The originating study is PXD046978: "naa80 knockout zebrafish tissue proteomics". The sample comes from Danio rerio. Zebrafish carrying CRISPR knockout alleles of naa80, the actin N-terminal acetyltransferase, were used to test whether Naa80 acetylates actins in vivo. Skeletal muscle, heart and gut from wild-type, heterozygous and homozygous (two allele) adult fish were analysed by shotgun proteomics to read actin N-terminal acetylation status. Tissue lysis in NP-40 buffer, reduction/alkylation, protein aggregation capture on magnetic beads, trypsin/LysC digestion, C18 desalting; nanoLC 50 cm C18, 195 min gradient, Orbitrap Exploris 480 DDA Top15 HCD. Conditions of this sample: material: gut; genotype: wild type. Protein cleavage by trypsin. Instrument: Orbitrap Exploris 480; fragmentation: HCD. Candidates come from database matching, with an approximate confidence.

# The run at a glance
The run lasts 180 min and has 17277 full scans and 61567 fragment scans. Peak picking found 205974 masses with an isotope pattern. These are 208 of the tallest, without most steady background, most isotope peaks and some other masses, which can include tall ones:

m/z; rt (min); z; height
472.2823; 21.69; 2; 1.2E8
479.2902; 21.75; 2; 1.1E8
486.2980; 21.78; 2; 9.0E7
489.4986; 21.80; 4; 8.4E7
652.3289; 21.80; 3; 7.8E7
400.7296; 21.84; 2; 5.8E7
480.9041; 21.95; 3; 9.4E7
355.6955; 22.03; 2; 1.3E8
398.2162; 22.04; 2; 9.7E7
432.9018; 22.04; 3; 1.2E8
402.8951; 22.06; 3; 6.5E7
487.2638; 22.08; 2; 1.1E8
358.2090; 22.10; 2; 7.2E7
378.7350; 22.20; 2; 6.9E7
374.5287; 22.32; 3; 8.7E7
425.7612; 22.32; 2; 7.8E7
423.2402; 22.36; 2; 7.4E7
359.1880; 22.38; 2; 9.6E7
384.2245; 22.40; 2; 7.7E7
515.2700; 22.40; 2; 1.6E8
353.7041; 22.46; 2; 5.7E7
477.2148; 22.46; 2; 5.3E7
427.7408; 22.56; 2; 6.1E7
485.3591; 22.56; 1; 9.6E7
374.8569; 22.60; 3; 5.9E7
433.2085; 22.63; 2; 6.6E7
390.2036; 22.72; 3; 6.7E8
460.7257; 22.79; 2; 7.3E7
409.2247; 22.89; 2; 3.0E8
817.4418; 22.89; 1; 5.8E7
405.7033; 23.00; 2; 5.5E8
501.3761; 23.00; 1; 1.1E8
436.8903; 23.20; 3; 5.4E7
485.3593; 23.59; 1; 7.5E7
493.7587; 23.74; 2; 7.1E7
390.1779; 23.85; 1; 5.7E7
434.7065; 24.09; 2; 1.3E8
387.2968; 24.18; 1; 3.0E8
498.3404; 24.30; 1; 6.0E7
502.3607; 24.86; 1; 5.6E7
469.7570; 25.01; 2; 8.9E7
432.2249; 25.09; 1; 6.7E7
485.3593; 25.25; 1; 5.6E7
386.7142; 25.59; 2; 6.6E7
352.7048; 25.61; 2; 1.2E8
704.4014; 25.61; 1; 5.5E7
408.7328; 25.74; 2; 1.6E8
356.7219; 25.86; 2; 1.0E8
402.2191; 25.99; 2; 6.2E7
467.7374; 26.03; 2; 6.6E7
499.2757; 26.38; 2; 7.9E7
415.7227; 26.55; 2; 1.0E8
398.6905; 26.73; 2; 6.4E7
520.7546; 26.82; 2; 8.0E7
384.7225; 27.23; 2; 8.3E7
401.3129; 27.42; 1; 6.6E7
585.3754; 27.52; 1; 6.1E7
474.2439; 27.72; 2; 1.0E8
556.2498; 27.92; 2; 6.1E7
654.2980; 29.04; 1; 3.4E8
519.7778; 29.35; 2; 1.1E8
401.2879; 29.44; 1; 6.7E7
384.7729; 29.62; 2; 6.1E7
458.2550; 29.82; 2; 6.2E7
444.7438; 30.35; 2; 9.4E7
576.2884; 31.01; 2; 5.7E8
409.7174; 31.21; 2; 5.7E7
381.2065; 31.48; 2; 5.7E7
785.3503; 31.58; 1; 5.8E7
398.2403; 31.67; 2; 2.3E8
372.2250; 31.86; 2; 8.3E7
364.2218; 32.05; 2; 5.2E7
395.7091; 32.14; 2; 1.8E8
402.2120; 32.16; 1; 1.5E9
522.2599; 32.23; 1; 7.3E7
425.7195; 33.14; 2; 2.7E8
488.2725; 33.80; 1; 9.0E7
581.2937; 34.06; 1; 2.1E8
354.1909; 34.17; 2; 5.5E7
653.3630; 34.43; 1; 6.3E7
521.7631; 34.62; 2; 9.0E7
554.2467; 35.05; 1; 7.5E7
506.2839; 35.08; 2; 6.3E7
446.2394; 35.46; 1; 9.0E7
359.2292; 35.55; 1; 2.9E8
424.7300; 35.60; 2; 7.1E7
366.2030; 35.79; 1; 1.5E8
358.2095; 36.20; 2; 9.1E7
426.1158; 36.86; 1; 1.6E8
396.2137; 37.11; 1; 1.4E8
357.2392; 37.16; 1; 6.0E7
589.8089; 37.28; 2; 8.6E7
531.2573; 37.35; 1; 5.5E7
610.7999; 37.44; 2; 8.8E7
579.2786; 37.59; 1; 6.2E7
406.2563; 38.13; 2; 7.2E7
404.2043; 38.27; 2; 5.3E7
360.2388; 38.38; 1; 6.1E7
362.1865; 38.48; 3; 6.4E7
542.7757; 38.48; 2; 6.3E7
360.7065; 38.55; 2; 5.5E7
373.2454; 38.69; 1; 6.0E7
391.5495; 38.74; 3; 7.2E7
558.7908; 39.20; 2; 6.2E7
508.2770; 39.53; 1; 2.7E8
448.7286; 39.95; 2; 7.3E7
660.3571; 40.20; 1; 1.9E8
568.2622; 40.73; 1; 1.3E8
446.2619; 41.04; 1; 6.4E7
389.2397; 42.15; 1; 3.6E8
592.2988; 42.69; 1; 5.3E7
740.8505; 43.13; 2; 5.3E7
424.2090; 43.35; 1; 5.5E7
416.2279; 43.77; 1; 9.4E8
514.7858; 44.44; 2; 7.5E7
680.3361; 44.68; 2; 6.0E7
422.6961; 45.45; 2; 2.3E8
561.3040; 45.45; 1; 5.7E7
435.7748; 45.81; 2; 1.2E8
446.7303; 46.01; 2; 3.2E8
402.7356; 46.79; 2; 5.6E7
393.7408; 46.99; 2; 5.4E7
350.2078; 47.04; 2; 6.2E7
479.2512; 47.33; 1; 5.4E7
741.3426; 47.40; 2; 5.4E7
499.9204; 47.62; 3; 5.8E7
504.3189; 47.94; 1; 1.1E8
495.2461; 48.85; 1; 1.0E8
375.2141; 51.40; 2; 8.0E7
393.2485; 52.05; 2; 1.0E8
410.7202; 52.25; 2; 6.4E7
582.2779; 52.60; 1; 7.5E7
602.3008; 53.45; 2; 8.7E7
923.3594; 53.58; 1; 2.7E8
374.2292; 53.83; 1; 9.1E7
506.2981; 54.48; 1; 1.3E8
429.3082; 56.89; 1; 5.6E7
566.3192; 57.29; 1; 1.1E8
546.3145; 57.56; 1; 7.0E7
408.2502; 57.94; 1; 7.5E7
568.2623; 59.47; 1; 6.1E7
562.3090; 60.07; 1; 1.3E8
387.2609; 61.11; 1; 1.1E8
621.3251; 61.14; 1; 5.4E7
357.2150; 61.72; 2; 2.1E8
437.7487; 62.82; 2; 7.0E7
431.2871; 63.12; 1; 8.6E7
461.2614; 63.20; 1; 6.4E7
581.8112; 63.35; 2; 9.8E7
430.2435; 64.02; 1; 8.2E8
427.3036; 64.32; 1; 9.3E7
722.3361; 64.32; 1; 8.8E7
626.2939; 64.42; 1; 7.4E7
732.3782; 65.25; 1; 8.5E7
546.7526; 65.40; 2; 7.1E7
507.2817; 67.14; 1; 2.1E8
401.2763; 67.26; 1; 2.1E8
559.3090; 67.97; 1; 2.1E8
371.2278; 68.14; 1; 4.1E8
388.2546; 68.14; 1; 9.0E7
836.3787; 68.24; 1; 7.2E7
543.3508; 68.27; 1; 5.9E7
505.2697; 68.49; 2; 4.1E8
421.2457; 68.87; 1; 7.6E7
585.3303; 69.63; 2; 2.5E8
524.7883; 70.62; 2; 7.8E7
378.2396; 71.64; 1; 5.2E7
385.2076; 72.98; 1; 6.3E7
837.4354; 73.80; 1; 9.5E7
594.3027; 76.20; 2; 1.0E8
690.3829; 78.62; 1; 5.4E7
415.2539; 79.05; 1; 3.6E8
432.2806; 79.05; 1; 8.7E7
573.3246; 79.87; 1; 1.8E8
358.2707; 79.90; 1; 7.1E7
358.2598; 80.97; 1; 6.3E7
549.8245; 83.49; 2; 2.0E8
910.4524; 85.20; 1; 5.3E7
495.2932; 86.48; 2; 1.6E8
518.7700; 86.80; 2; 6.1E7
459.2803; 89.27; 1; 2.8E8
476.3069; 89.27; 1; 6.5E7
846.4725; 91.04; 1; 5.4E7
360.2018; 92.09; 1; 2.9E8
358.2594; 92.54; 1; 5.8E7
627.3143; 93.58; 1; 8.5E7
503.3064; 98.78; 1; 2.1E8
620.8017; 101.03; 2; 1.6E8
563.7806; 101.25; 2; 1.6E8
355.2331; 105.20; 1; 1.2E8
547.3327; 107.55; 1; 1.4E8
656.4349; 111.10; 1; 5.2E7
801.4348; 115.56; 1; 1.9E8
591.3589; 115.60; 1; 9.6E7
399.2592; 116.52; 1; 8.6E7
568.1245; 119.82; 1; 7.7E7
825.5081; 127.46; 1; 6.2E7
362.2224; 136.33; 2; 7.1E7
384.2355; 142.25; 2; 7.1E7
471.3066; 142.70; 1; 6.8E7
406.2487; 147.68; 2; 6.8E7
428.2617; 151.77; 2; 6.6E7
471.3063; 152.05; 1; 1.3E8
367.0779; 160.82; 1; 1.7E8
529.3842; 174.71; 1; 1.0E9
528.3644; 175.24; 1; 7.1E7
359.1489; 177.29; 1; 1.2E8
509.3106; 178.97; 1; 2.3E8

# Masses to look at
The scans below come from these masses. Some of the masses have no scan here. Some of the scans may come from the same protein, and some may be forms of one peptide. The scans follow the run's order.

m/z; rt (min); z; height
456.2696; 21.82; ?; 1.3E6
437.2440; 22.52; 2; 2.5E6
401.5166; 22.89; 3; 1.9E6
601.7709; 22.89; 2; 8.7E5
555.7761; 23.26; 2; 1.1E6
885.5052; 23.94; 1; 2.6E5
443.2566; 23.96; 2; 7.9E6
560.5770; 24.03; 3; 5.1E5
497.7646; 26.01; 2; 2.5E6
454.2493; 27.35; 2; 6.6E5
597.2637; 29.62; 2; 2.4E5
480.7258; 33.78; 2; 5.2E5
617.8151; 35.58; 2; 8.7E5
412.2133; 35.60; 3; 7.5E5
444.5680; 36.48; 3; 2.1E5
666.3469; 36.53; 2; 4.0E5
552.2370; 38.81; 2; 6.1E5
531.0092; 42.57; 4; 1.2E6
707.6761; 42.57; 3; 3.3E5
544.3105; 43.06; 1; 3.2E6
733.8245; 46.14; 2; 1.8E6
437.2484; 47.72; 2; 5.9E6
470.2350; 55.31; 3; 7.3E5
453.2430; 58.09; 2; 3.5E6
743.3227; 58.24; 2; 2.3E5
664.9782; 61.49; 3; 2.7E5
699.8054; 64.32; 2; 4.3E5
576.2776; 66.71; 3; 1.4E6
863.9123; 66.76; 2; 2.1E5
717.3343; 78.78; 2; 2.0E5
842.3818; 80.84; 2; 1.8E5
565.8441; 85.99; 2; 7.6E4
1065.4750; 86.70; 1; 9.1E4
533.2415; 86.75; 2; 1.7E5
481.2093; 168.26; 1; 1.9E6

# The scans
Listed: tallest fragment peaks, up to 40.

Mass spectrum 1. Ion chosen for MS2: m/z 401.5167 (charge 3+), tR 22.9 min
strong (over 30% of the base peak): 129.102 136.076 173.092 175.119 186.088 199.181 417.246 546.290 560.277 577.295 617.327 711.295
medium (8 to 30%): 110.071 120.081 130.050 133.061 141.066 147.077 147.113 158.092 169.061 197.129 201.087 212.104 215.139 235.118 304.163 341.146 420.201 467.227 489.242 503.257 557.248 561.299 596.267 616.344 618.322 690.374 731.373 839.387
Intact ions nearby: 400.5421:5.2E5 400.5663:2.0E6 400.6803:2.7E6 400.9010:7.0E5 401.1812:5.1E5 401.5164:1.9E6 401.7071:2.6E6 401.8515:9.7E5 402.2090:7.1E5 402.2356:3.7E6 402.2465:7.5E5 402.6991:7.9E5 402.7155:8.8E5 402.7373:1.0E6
Peptide: AEYKDEYER (prob. 0.99)
Source protein: Transmembrane protein 120A-like isoform X1 (tmem120ab, A0AC58HAS0)
Annotation:
y1: 175.119
y2: 304.163
y3: 467.227
y4: 596.267
y5: 711.295
y6: 839.387
y6²⁺: 420.201
b2: 201.087
y1-NH3: 158.092
y8-H2O²⁺: 557.248
a2: 173.092
immonium Y: 136.076

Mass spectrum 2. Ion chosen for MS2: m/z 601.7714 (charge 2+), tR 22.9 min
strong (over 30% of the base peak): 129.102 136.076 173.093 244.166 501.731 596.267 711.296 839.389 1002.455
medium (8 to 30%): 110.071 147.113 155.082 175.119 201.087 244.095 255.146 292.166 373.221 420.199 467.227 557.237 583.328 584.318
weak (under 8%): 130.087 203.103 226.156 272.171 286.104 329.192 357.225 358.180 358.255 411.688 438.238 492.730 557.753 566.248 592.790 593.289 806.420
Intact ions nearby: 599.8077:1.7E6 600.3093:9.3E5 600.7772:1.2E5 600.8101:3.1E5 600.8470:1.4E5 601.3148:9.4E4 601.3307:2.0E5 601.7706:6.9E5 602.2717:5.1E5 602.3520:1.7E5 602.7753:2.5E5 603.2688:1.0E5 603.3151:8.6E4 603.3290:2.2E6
Same neutral mass as scan 1, in a different charge state and at about the same time. Recurring here: that scan's b2, y1, y3, y4, y5, y6 and y6²⁺.
Peptide: AEYKDEYER (prob. 0.99)
Source protein: Transmembrane protein 120A-like isoform X1 (tmem120ab, A0AC58HAS0)
Annotation:
y1: 175.119
y3: 467.227
y4: 596.267
y5: 711.296
y6: 839.389
y6²⁺: 420.199
y7: 1002.455
y7²⁺: 501.731
y8²⁺: 566.248
b2: 201.087
y6-NH3²⁺: 411.688
y7-H2O²⁺: 492.730
a2: 173.093
int YK: 292.166
immonium Y: 136.076

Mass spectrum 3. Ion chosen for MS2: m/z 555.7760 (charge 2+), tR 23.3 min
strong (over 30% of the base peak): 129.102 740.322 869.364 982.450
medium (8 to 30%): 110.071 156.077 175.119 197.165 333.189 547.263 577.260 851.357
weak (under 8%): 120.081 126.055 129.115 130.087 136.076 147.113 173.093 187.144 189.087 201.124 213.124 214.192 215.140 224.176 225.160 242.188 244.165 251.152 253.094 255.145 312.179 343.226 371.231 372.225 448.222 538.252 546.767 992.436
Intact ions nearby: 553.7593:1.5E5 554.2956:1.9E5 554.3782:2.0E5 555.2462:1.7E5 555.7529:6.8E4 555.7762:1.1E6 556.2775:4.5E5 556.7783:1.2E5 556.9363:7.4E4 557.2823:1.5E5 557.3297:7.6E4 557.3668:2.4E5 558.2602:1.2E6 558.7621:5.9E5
Peptide: KIEYEDSAR (prob. 0.99)
Source protein: Guanine nucleotide-binding protein G(i) subunit alpha-2 (gnai2a, Q6TNT8)
Annotation:
y1: 175.119
y3: 333.189
y4: 448.222
y5: 577.260
y6: 740.322
y7: 869.364
y8: 982.450
b2: 242.188
b3: 371.231
y7-H2O: 851.357
b2-H2O: 224.176
b2-NH3: 225.160
a2: 214.192
parent-H2O²⁺: 546.767
parent-NH3²⁺: 547.263
immonium R: 129.115
immonium Y: 136.076

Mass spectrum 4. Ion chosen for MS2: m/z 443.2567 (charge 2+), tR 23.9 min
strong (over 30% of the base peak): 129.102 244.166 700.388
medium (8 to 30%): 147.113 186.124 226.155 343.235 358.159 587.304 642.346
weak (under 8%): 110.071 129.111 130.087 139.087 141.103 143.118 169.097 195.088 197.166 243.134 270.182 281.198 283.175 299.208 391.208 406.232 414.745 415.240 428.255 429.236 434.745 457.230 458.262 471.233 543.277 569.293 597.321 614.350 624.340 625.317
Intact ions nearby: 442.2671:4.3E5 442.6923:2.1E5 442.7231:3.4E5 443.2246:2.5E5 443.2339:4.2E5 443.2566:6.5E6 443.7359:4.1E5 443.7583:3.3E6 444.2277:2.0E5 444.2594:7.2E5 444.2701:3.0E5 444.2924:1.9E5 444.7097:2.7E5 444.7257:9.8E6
Peptide: GKLEDVPK (prob. 0.99)
Source protein: Malectin (mlec, A9C3P0)
Annotation:
y1: 147.113
y2: 244.166
y3: 343.235
y4: 458.262
y5: 587.304
y6: 700.388
y7²⁺: 414.745
b2: 186.124
b3: 299.208
b4: 428.255
b5: 543.277
b6: 642.346
y1-H2O: 129.102
y1-NH3: 130.087
y2-H2O: 226.155
y5-H2O: 569.293
y7-NH3²⁺: 406.232
b2-NH3: 169.097
b3-H2O: 281.198
b6-H2O: 624.340
b6-NH3: 625.317
a6: 614.350
parent-NH3²⁺: 434.745
int LE: 243.134
int LED: 358.159
int LEDV: 457.230

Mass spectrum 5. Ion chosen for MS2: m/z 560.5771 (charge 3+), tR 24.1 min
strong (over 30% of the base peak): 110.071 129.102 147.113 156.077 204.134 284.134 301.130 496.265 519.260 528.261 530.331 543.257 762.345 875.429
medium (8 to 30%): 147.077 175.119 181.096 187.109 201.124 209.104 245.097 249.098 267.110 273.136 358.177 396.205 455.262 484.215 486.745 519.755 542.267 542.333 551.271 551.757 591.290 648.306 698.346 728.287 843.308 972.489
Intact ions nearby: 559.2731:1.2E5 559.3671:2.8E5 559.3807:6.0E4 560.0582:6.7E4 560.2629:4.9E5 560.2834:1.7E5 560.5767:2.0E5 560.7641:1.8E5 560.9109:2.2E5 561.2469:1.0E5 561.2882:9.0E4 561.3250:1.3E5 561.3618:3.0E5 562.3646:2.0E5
Peptide: EHKVDLDDDEAEHQ (prob. 0.90)
Source protein: Nucleophosmin (npm1b, Q566X7)
Annotation:
y1: 147.077
y2: 284.134
y4: 484.215
y6: 728.287
y7: 843.308
b2: 267.110
b2-H2O: 249.098
b5-H2O: 591.290
immonium H: 110.071

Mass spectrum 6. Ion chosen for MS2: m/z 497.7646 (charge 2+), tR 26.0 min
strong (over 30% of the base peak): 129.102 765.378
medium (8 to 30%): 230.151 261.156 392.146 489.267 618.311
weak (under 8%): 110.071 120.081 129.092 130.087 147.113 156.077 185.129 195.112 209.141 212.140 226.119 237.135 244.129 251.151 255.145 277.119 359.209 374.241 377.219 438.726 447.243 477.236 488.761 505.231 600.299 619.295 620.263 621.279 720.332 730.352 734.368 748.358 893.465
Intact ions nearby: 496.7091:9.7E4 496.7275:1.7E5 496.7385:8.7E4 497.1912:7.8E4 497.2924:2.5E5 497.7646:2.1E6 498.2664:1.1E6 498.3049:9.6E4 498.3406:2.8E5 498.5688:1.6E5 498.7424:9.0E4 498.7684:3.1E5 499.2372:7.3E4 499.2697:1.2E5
Peptide: TKFEDLNK (prob. 0.99)
Source protein: Guanine nucleotide-binding protein G(i) subunit alpha-2 (gnai2a, Q6TNT8)
Annotation:
y1: 147.113
y2: 261.156
y3: 374.241
y4: 489.267
y5: 618.311
y6: 765.378
y7²⁺: 447.243
b2: 230.151
b3: 377.219
b6: 734.368
y1-H2O: 129.102
y1-NH3: 130.087
y2-NH3: 244.129
y5-H2O: 600.299
y6-NH3: 748.358
y7-NH3²⁺: 438.726
b2-H2O: 212.140
b3-H2O: 359.209
parent-H2O²⁺: 488.761
int FE: 277.119
int FED: 392.146
int FEDL: 505.231
immonium F: 120.081

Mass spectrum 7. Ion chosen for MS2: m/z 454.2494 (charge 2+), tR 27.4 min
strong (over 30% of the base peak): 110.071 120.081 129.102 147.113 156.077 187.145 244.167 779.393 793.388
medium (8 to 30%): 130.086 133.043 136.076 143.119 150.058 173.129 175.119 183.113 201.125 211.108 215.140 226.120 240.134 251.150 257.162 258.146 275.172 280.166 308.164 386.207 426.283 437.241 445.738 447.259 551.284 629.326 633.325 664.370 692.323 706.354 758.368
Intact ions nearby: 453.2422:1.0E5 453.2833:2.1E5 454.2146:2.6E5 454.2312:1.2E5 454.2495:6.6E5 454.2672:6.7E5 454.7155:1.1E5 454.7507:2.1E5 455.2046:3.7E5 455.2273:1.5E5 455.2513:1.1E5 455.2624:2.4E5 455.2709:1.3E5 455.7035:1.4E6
Peptide: KDLFEQK (prob. 0.99)
Source protein: Guanine nucleotide-binding protein G(i) subunit alpha-2 (gnai2a, Q6TNT8)
Annotation:
y1: 147.113
y2: 275.172
y4: 551.284
y5: 664.370
y6: 779.393
b5: 633.325
y1-H2O: 129.102
y1-NH3: 130.086
y2-H2O: 257.162
y2-NH3: 258.146
y3-H2O: 386.207
b2-H2O: 226.120
b5-H2O²⁺: 308.164
parent-NH3²⁺: 445.738
immonium F: 120.081

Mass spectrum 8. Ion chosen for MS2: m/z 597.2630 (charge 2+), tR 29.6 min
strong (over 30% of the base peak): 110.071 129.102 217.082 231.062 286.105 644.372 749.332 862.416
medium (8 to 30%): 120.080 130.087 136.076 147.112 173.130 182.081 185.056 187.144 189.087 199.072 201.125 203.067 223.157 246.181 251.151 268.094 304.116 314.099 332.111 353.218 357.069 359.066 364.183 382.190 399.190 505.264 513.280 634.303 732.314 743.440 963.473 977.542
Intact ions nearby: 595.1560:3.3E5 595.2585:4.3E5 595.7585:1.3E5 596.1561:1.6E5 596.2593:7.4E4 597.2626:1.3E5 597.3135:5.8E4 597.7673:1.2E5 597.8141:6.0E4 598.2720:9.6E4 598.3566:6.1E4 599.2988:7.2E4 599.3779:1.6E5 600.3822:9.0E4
Peptide: DDTIDEGSDVK (prob. 0.99)
Source protein: Cytochrome b-c1 complex subunit 7 (uqcrb, Q4VBV1)
Annotation:
y1: 147.112
y2: 246.181
y5: 505.264
y6: 634.303
y7: 749.332
y8: 862.416
y9: 963.473
b2: 231.062
b3: 332.111
y1-H2O: 129.102
y1-NH3: 130.087
y7-NH3: 732.314
b3-H2O: 314.099
a2: 203.067
a3: 304.116
int DT-CO: 189.087
int DT-H2O: 199.072
int DT: 217.082

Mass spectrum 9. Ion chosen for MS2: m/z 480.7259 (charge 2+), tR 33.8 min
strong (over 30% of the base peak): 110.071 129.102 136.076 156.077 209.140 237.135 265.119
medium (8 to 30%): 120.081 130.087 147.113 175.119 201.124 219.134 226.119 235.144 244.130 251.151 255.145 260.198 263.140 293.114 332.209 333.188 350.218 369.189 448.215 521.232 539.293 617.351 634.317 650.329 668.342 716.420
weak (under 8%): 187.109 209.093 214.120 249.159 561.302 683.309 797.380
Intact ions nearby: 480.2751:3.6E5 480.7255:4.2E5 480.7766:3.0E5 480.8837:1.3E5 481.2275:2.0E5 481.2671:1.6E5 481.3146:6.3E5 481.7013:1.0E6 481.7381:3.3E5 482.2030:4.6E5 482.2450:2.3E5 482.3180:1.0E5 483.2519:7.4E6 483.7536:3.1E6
Peptide: YEEGINVH (prob. 0.99)
Source protein: Cleavage stimulation factor subunit 3 (cstf3, F1QIB2)
Annotation:
y1: 156.077
y2: 255.145
y3: 369.189
y5: 539.293
y6: 668.342
y7: 797.380
b2: 293.114
y2-H2O: 237.135
y6-H2O: 650.329
a2: 265.119
immonium H: 110.071
immonium Y: 136.076

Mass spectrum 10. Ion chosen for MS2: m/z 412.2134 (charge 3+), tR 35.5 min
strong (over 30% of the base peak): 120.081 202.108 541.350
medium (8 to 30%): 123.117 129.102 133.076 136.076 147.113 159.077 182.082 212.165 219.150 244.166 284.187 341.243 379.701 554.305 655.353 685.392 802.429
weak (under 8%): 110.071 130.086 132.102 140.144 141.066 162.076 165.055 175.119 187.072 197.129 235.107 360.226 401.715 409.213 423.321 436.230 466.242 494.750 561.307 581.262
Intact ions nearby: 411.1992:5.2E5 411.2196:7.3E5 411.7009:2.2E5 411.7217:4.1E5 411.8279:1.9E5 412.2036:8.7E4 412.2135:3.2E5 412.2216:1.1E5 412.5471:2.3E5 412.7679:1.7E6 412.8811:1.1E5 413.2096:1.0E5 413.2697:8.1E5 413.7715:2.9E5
Peptide: FVGEFTGHGGVK (prob. 0.99)
Source protein: NADH dehydrogenase [ubiquinone] 1 alpha subcomplex subunit 12 (ndufa12, Q498W6)
Annotation:
y1: 147.113
y4: 360.226
y6: 554.305
y7: 655.353
y8: 802.429
y8²⁺: 401.715
y9²⁺: 466.242
y10²⁺: 494.750
y1-H2O: 129.102
y1-NH3: 130.086
a2: 219.150
immonium H: 110.071
immonium F: 120.081

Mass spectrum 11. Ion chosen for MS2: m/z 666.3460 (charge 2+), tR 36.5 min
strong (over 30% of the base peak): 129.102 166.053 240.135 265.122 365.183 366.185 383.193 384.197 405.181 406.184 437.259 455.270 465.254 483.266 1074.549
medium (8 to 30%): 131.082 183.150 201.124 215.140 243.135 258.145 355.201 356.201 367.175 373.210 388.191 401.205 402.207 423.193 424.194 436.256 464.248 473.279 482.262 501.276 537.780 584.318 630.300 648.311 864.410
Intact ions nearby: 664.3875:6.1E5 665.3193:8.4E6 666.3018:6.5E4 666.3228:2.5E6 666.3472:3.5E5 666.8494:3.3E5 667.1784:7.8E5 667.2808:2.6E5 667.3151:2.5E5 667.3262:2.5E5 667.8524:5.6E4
Peptide: KEPIDTFQPEK (prob. 0.99)
Source protein: F-box only protein 44 (fbxo44.1, F1QSL6)
Annotation:
y3: 373.210
y4: 501.276
y7: 864.410
y9: 1074.549
y9²⁺: 537.780
b2: 258.145
b3: 355.201
y1-H2O: 129.102
y4-H2O: 483.266
y6-H2O²⁺: 366.185
y7-NH3²⁺: 424.194
b2-H2O: 240.135

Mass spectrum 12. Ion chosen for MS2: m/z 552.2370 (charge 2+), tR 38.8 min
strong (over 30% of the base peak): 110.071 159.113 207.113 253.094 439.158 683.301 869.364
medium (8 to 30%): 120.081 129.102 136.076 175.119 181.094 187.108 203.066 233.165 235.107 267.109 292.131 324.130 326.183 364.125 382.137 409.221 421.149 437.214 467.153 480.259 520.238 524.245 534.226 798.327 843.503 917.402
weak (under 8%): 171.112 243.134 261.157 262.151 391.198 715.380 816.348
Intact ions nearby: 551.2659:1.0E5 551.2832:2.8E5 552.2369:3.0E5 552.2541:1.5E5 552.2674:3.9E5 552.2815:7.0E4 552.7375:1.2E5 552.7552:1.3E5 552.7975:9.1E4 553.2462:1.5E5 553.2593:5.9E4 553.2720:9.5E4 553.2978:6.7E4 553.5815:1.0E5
Peptide: SFADYEESR (prob. 0.99)
Source protein: Cleavage stimulation factor subunit 3 (cstf3, F1QIB2)
Annotation:
y1: 175.119
y2: 262.151
y3: 391.198
y4: 520.238
y5: 683.301
y6: 798.327
y7: 869.364
b2: 235.107
a2: 207.113
immonium F: 120.081
immonium Y: 136.076

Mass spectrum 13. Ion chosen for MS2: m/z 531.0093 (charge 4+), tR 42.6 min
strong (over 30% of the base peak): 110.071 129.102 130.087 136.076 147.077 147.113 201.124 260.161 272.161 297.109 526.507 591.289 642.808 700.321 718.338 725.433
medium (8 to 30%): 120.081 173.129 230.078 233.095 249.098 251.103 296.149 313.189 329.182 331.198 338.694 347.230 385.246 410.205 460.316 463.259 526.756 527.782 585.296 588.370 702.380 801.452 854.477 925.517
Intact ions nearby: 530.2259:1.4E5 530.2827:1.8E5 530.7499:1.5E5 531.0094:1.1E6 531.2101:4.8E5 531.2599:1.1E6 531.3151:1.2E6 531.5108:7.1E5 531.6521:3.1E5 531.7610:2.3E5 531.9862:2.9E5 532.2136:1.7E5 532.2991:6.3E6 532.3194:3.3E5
Relative to scan 5, this peptide measures about 441.30 Da heavier. Shifted by that mass: scan 5's y1 to 588.370 (y5 here), y2 to 725.433 (y6 here), y4 to 925.517 (y8 here).
Peptide: EHKVDLDDDEAEHQLSLK (prob. 0.99)
Source protein: Nucleophosmin (npm1b, Q566X7)
Annotation:
y1: 147.113
y3: 347.230
y4: 460.316
y5: 588.370
y6: 725.433
y7: 854.477
y8: 925.517
y8²⁺: 463.259
y9²⁺: 527.782
y10²⁺: 585.296
y11²⁺: 642.808
y12²⁺: 700.321
y1-H2O: 129.102
y1-NH3: 130.087
b2-H2O: 249.098
b5-H2O: 591.289
b5-H2O²⁺: 296.149
b7-H2O²⁺: 410.205
parent-H2O⁴⁺: 526.507
parent-NH3⁴⁺: 526.756
int LS-CO: 173.129
int LS: 201.124
int QLS: 329.182
immonium H: 110.071

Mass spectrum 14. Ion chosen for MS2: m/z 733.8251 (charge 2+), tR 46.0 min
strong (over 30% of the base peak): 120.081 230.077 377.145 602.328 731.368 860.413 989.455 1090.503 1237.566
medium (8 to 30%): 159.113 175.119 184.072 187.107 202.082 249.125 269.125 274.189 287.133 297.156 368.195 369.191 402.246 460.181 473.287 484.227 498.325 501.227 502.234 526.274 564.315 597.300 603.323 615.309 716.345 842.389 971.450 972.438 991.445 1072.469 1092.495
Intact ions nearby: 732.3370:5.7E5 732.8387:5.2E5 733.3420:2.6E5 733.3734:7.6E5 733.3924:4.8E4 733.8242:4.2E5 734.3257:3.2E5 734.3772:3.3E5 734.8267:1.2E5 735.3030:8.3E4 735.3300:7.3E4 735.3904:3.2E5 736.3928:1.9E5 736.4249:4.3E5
Peptide: NDFTEEEEAQVR (prob. 0.99)
Source protein: S-phase kinase-associated protein 1 (skp1, Q6PBY8)
Annotation:
y1: 175.119
y2: 274.189
y3: 402.246
y4: 473.287
y5: 602.328
y6: 731.368
y7: 860.413
y8: 989.455
y9: 1090.503
y10: 1237.566
b2: 230.077
b3: 377.145
y8-H2O: 971.450
b4-H2O: 460.181
a2: 202.082
int FT: 249.125
immonium F: 120.081

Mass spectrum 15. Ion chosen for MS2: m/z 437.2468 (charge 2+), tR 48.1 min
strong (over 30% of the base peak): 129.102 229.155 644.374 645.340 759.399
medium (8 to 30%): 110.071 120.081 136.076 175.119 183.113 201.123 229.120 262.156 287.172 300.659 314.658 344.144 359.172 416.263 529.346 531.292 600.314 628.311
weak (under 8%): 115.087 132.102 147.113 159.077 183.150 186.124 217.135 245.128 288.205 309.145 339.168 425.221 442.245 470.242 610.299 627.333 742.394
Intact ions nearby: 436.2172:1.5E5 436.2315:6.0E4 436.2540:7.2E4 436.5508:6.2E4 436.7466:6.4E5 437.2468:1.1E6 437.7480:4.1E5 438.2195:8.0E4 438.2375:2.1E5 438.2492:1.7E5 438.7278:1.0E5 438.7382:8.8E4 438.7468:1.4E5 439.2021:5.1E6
Peptide: LDDLQIR with an M+1 precursor (prob. 0.90)
Annotation:
y1: 175.119
y2: 288.205
y3: 416.263
y4: 529.346
y5: 644.374
y6: 759.399
b2: 229.120
b3: 344.144
a2: 201.123

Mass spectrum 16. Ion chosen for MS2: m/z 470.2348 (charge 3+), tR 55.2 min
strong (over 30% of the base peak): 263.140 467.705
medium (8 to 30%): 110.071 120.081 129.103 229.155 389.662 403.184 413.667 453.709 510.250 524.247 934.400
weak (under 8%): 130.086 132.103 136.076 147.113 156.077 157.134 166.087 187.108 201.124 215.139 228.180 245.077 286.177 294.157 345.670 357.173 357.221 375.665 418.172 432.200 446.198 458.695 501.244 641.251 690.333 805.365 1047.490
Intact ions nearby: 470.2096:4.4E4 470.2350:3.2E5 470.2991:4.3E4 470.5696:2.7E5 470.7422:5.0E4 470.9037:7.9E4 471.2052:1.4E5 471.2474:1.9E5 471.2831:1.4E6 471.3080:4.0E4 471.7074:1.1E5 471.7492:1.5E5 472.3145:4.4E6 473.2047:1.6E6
Peptide: VGHSTAHDEIVPF (prob. 0.99)
Source protein: Malectin (mlec, A9C3P0)
Annotation:
y1: 166.087
y2: 263.140
b3: 294.157
b7: 690.333
b7²⁺: 345.670
b8: 805.365
b8²⁺: 403.184
b9: 934.400
b9²⁺: 467.705
b10: 1047.490
b10²⁺: 524.247
b9-H2O²⁺: 458.695
a2: 129.103
int DE: 245.077
immonium H: 110.071
immonium F: 120.081

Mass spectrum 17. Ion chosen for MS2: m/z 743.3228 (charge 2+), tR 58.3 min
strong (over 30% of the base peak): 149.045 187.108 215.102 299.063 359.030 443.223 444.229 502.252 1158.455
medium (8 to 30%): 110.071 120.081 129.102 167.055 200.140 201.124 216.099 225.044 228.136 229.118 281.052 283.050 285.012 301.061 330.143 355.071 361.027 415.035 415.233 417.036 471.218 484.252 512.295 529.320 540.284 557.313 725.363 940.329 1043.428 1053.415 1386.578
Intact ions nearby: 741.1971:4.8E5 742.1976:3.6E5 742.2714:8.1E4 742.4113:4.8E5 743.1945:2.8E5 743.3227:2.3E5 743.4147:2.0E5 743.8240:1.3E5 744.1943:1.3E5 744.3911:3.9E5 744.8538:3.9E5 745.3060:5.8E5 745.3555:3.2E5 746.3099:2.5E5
Peptide: VDLDDDEAEHQLS (prob. 0.90)
Source protein: Nucleophosmin (npm1b, Q566X7)
Annotation:
y4: 484.252
y9: 1043.428
y10: 1158.455
y12: 1386.578
b2: 215.102
y2-H2O: 201.124
a2: 187.108
immonium H: 110.071

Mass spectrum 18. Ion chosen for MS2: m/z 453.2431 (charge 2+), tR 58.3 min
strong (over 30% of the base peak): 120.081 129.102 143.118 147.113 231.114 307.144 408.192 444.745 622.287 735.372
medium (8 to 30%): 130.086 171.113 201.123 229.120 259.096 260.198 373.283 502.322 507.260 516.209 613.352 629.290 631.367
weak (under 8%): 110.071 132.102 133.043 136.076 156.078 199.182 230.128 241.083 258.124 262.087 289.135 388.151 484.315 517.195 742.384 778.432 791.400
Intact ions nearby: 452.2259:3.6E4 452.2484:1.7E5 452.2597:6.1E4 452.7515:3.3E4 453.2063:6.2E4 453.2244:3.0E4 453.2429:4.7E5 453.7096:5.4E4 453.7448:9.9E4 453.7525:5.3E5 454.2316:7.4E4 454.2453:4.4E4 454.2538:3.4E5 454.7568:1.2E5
Peptide: GLLDVTC(+57.02)K (prob. 0.95)
Source protein: S-phase kinase-associated protein 1 (skp1, Q6PBY8)
Annotation:
y1: 147.113
y2: 307.144
y3: 408.192
y4: 507.260
y5: 622.287
y6: 735.372
b2: 171.113
y1-H2O: 129.102
y1-NH3: 130.086
y2-H2O: 289.135
a2: 143.118
int VT: 201.123
int LD: 229.120
int TC(+57.02): 262.087
immonium C(cam): 133.043

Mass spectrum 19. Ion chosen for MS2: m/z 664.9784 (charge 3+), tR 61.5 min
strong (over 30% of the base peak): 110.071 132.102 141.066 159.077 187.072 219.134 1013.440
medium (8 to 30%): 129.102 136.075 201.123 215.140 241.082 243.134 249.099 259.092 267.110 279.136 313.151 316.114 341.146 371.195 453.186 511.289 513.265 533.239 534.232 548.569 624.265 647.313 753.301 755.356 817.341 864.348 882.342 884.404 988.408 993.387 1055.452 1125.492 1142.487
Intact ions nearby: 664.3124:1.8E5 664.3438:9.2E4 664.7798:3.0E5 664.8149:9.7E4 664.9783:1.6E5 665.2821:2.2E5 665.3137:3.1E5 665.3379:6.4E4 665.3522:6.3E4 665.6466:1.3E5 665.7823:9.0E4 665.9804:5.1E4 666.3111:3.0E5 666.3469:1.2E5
Peptide: EHKVDLDDDEAEHQLSL (prob. 0.80); or something unlisted (prob. 0.20)
Source protein: Nucleophosmin (npm1b, Q566X7), if the peptide is right
Annotation:
y1: 132.102
y2: 219.134
b2: 267.110
b9²⁺: 534.232
y2-H2O: 201.123
b2-H2O: 249.099
int DEA: 316.114
immonium H: 110.071

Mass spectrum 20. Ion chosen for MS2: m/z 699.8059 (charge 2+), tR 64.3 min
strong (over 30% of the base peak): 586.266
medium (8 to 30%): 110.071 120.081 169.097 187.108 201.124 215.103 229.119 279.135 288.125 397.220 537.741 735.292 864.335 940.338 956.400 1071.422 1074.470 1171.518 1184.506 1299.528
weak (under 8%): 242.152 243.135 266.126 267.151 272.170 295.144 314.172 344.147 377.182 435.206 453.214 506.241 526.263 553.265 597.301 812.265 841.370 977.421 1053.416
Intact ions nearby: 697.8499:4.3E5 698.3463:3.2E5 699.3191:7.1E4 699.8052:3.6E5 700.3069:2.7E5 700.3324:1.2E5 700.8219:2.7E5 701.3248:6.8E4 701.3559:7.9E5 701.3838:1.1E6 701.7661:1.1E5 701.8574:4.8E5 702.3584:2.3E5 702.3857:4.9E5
Against scan 17, this peptide measures about 87.03 Da lighter. Shared peaks include scan 17's b2. Shifted by that mass: scan 17's y4 to 397.220 (y3 here), y9 to 956.400 (y8 here), y10 to 1071.422 (y9 here), y12 to 1299.528 (y11 here).
Peptide: VDLDDDEAEHQL (prob. 0.99)
Source protein: Nucleophosmin (npm1b, Q566X7)
Annotation:
y3: 397.220
y4: 526.263
y5: 597.301
y7: 841.370
y8: 956.400
y9: 1071.422
y10: 1184.506
y11: 1299.528
b2: 215.103
y2-H2O: 242.152
y2-NH3: 243.135
y9-H2O: 1053.416
a2: 187.108
int DLD: 344.147
immonium H: 110.071

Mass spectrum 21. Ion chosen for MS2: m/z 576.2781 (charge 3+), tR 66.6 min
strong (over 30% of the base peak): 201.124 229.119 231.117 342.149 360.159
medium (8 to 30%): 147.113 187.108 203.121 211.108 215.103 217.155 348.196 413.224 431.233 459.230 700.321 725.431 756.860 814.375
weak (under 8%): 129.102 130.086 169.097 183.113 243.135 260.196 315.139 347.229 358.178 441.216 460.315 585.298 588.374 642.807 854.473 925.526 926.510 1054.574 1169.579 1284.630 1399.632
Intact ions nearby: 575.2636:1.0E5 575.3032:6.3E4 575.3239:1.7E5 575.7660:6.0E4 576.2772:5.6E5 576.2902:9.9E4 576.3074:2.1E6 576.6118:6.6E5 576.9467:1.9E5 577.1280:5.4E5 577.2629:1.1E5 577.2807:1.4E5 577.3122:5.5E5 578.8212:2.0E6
Compared with scan 17, this peptide measures about 241.18 Da heavier. Shared peaks include that scan's b2. Moved by the same mass: scan 17's y4 to 725.431 (y6 here), y10 to 1399.632 (y12 here).
Peptide: VDLDDDEAEHQLSLK (prob. 0.99)
Source protein: Nucleophosmin (npm1b, Q566X7)
Annotation:
y1: 147.113
y2: 260.196
y3: 347.229
y4: 460.315
y5: 588.374
y6: 725.431
y7: 854.473
y10: 1169.579
y10²⁺: 585.298
y11²⁺: 642.807
y12: 1399.632
y12²⁺: 700.321
y13²⁺: 756.860
y14²⁺: 814.375
b2: 215.103
y1-H2O: 129.102
y1-NH3: 130.086
a2: 187.108

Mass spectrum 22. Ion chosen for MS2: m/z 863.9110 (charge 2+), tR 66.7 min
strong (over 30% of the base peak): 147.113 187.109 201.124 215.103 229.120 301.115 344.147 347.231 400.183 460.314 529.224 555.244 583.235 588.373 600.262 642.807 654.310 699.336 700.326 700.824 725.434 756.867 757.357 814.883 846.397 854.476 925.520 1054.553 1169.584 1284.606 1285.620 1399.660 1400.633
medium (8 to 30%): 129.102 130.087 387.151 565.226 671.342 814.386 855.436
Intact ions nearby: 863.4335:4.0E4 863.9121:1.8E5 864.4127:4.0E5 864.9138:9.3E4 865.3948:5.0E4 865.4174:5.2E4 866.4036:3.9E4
The same neutral mass as scan 21, in a different charge state and at about the same time. The peaks in common include that scan's y6, y7, y10, y11²⁺, y12, y12²⁺, y13²⁺ and y14²⁺.
Peptide: VDLDDDEAEHQLSLK (prob. 0.99)
Source protein: Nucleophosmin (npm1b, Q566X7)
Annotation:
y1: 147.113
y3: 347.231
y4: 460.314
y5: 588.373
y6: 725.434
y7: 854.476
y8: 925.520
y9: 1054.553
y10: 1169.584
y11: 1284.606
y11²⁺: 642.807
y12: 1399.660
y12²⁺: 700.326
y13²⁺: 756.867
y14²⁺: 814.386
b2: 215.103
y1-H2O: 129.102
y1-NH3: 130.087
a2: 187.109
int LS: 201.124
int DL: 229.120
int DLD: 344.147
y12²⁺ iso1: 700.824
y14²⁺ iso1: 814.883
y11 iso1: 1285.620

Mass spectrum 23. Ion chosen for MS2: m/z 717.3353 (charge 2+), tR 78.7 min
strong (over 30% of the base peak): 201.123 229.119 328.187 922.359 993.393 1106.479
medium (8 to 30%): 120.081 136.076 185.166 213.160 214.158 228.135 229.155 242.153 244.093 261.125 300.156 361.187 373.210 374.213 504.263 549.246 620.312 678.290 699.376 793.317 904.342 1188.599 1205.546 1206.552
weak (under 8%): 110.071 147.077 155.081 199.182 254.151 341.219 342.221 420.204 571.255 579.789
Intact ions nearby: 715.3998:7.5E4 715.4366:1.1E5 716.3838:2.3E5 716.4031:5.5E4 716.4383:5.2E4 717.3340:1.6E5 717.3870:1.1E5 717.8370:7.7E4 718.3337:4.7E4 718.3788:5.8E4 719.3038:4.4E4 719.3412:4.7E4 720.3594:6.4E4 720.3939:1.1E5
Peptide: DLVLAEDEEMNR (prob. 0.99)
Source protein: Guanine nucleotide-binding protein G(i) subunit alpha-2 (gnai2a, Q6TNT8)
Annotation:
y3: 420.204
y4: 549.246
y5: 678.290
y6: 793.317
y7: 922.359
y8: 993.393
y9: 1106.479
y10: 1205.546
b2: 229.119
b3: 328.187
y7-H2O: 904.342
a2: 201.123
int LV-CO: 185.166
int LV: 213.160
y10 iso1: 1206.552

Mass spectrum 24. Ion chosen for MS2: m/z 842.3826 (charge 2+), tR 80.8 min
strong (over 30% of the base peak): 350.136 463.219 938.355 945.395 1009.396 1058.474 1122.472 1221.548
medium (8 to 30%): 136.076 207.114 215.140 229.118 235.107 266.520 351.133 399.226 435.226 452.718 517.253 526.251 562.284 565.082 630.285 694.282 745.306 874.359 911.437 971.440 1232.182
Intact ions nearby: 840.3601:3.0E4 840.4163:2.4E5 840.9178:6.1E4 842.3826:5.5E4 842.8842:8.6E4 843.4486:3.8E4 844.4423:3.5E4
Peptide: AYDLVLAEDEEM(+15.99)NR (prob. 0.99)
Source protein: Guanine nucleotide-binding protein G(i) subunit alpha-2 (gnai2a, Q6TNT8)
Annotation:
y5: 694.282
y7: 938.355
y8: 1009.396
y9: 1122.472
y10: 1221.548
b2: 235.107
b3: 350.136
b4: 463.219
b5: 562.284
y5-CH4SO: 630.285
y6-CH4SO: 745.306
y7-CH4SO: 874.359
y8-CH4SO: 945.395
y9-CH4SO: 1058.474
a2: 207.114
a4: 435.226
int DL: 229.118
immonium Y: 136.076

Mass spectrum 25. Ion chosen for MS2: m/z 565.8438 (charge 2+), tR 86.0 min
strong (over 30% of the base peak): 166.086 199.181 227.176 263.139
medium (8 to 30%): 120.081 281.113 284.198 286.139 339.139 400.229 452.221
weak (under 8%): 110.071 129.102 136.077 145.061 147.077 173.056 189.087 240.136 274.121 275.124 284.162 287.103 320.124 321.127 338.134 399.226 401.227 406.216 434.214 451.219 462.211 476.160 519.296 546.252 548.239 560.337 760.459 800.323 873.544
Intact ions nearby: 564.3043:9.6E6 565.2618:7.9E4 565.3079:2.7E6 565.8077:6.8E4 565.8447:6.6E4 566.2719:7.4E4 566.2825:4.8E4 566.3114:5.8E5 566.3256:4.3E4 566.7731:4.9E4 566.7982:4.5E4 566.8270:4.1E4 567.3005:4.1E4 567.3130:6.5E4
Peptide: GSIITVGSIVGK (prob. 0.90)
Source protein: (3R)-3-hydroxyacyl-CoA dehydrogenase (hsd17b8, Q561S1)
Annotation:
y6: 560.337
y8: 760.459
y9: 873.544
b2: 145.061
y1-H2O: 129.102
b3-H2O: 240.136

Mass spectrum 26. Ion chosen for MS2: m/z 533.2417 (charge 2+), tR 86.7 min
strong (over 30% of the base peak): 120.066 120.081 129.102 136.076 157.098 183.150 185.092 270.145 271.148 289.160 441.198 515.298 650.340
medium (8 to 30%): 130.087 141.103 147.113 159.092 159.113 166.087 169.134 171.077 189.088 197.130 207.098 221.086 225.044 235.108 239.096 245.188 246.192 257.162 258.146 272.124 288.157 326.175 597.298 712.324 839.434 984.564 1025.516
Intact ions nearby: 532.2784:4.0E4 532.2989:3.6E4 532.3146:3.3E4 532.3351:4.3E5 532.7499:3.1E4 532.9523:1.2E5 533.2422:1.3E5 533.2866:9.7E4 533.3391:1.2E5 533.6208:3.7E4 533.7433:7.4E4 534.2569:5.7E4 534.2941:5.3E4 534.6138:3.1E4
Peptide: VGDPVEDFST (prob. 0.99)
Source protein: Delta-1-pyrroline-5-carboxylate dehydrogenase, mitochondrial (aldh4a1, Q7SY23)
Annotation:
y1: 120.066
y2: 207.098
b2: 157.098
b3: 272.124
b6: 597.298
b7: 712.324
y2-H2O: 189.088
a2: 129.102
int PVE: 326.175
int DPVE: 441.198
immonium F: 120.081

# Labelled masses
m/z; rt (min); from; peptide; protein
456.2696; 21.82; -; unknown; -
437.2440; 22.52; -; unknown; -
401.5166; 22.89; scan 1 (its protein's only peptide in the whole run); AEYKDEYER; tmem120ab (rests on one peptide)
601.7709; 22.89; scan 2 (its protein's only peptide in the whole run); AEYKDEYER; tmem120ab (rests on one peptide)
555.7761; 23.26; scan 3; KIEYEDSAR; gnai2a
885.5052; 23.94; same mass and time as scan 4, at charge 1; GKLEDVPK; mlec
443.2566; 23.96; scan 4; GKLEDVPK; mlec
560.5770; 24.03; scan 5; EHKVDLDDDEAEHQ; npm1b
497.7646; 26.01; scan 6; TKFEDLNK; gnai2a
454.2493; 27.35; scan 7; KDLFEQK; gnai2a
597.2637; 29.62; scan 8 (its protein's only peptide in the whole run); DDTIDEGSDVK; uqcrb (rests on one peptide)
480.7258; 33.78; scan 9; YEEGINVH; cstf3
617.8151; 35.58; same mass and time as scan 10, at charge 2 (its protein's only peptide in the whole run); FVGEFTGHGGVK; ndufa12 (rests on one peptide)
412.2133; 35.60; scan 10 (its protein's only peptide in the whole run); FVGEFTGHGGVK; ndufa12 (rests on one peptide)
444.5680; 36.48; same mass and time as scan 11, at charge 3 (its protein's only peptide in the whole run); KEPIDTFQPEK; fbxo44.1 (rests on one peptide)
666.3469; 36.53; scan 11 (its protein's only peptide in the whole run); KEPIDTFQPEK; fbxo44.1 (rests on one peptide)
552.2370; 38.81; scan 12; SFADYEESR; cstf3
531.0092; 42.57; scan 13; EHKVDLDDDEAEHQLSLK; npm1b
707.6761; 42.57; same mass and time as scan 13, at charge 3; EHKVDLDDDEAEHQLSLK; npm1b
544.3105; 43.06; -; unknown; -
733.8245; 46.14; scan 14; NDFTEEEEAQVR; skp1
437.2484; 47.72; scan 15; LDDLQIR with an M+1 precursor; -
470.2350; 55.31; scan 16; VGHSTAHDEIVPF; mlec
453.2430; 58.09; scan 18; GLLDVTC(+57.02)K; skp1
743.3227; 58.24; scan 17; VDLDDDEAEHQLS; npm1b
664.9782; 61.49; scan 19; EHKVDLDDDEAEHQLSL (uncertain); npm1b, if the peptide is right
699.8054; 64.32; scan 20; VDLDDDEAEHQL; npm1b
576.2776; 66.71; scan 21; VDLDDDEAEHQLSLK; npm1b
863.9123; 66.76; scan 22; VDLDDDEAEHQLSLK; npm1b
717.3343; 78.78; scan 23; DLVLAEDEEMNR; gnai2a
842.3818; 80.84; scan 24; AYDLVLAEDEEM(+15.99)NR; gnai2a
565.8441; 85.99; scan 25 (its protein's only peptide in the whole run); GSIITVGSIVGK; hsd17b8 (rests on one peptide)
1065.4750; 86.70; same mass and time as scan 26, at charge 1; VGDPVEDFST; aldh4a1
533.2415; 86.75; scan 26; VGDPVEDFST; aldh4a1
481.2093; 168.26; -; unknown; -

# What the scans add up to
- Scans 3, 6, 7, 23 and 24: 5 peptides of Guanine nucleotide-binding protein G(i) subunit alpha-2 (gnai2a, Q6TNT8). These scans cover residues 92-100, 230-243, 272-278 and 306-313 of its 355 residues.
- Scans 4 and 16: 2 peptides of Malectin (mlec, A9C3P0). These scans cover residues 148-160 and 202-209 of its 285 residues.
- Scans 5, 13, 17, 20, 21 and 22: 5 peptides of Nucleophosmin (npm1b, Q566X7). These scans cover residues 35-52 of its 307 residues. Scan 19 may belong here too.
- Scans 9 and 12: 2 peptides of Cleavage stimulation factor subunit 3 (cstf3, F1QIB2). These scans cover residues 193-200 and 345-353 of its 716 residues.
- Scans 14 and 18: 2 peptides of S-phase kinase-associated protein 1 (skp1, Q6PBY8). These scans cover residues 114-121 and 143-154 of its 163 residues.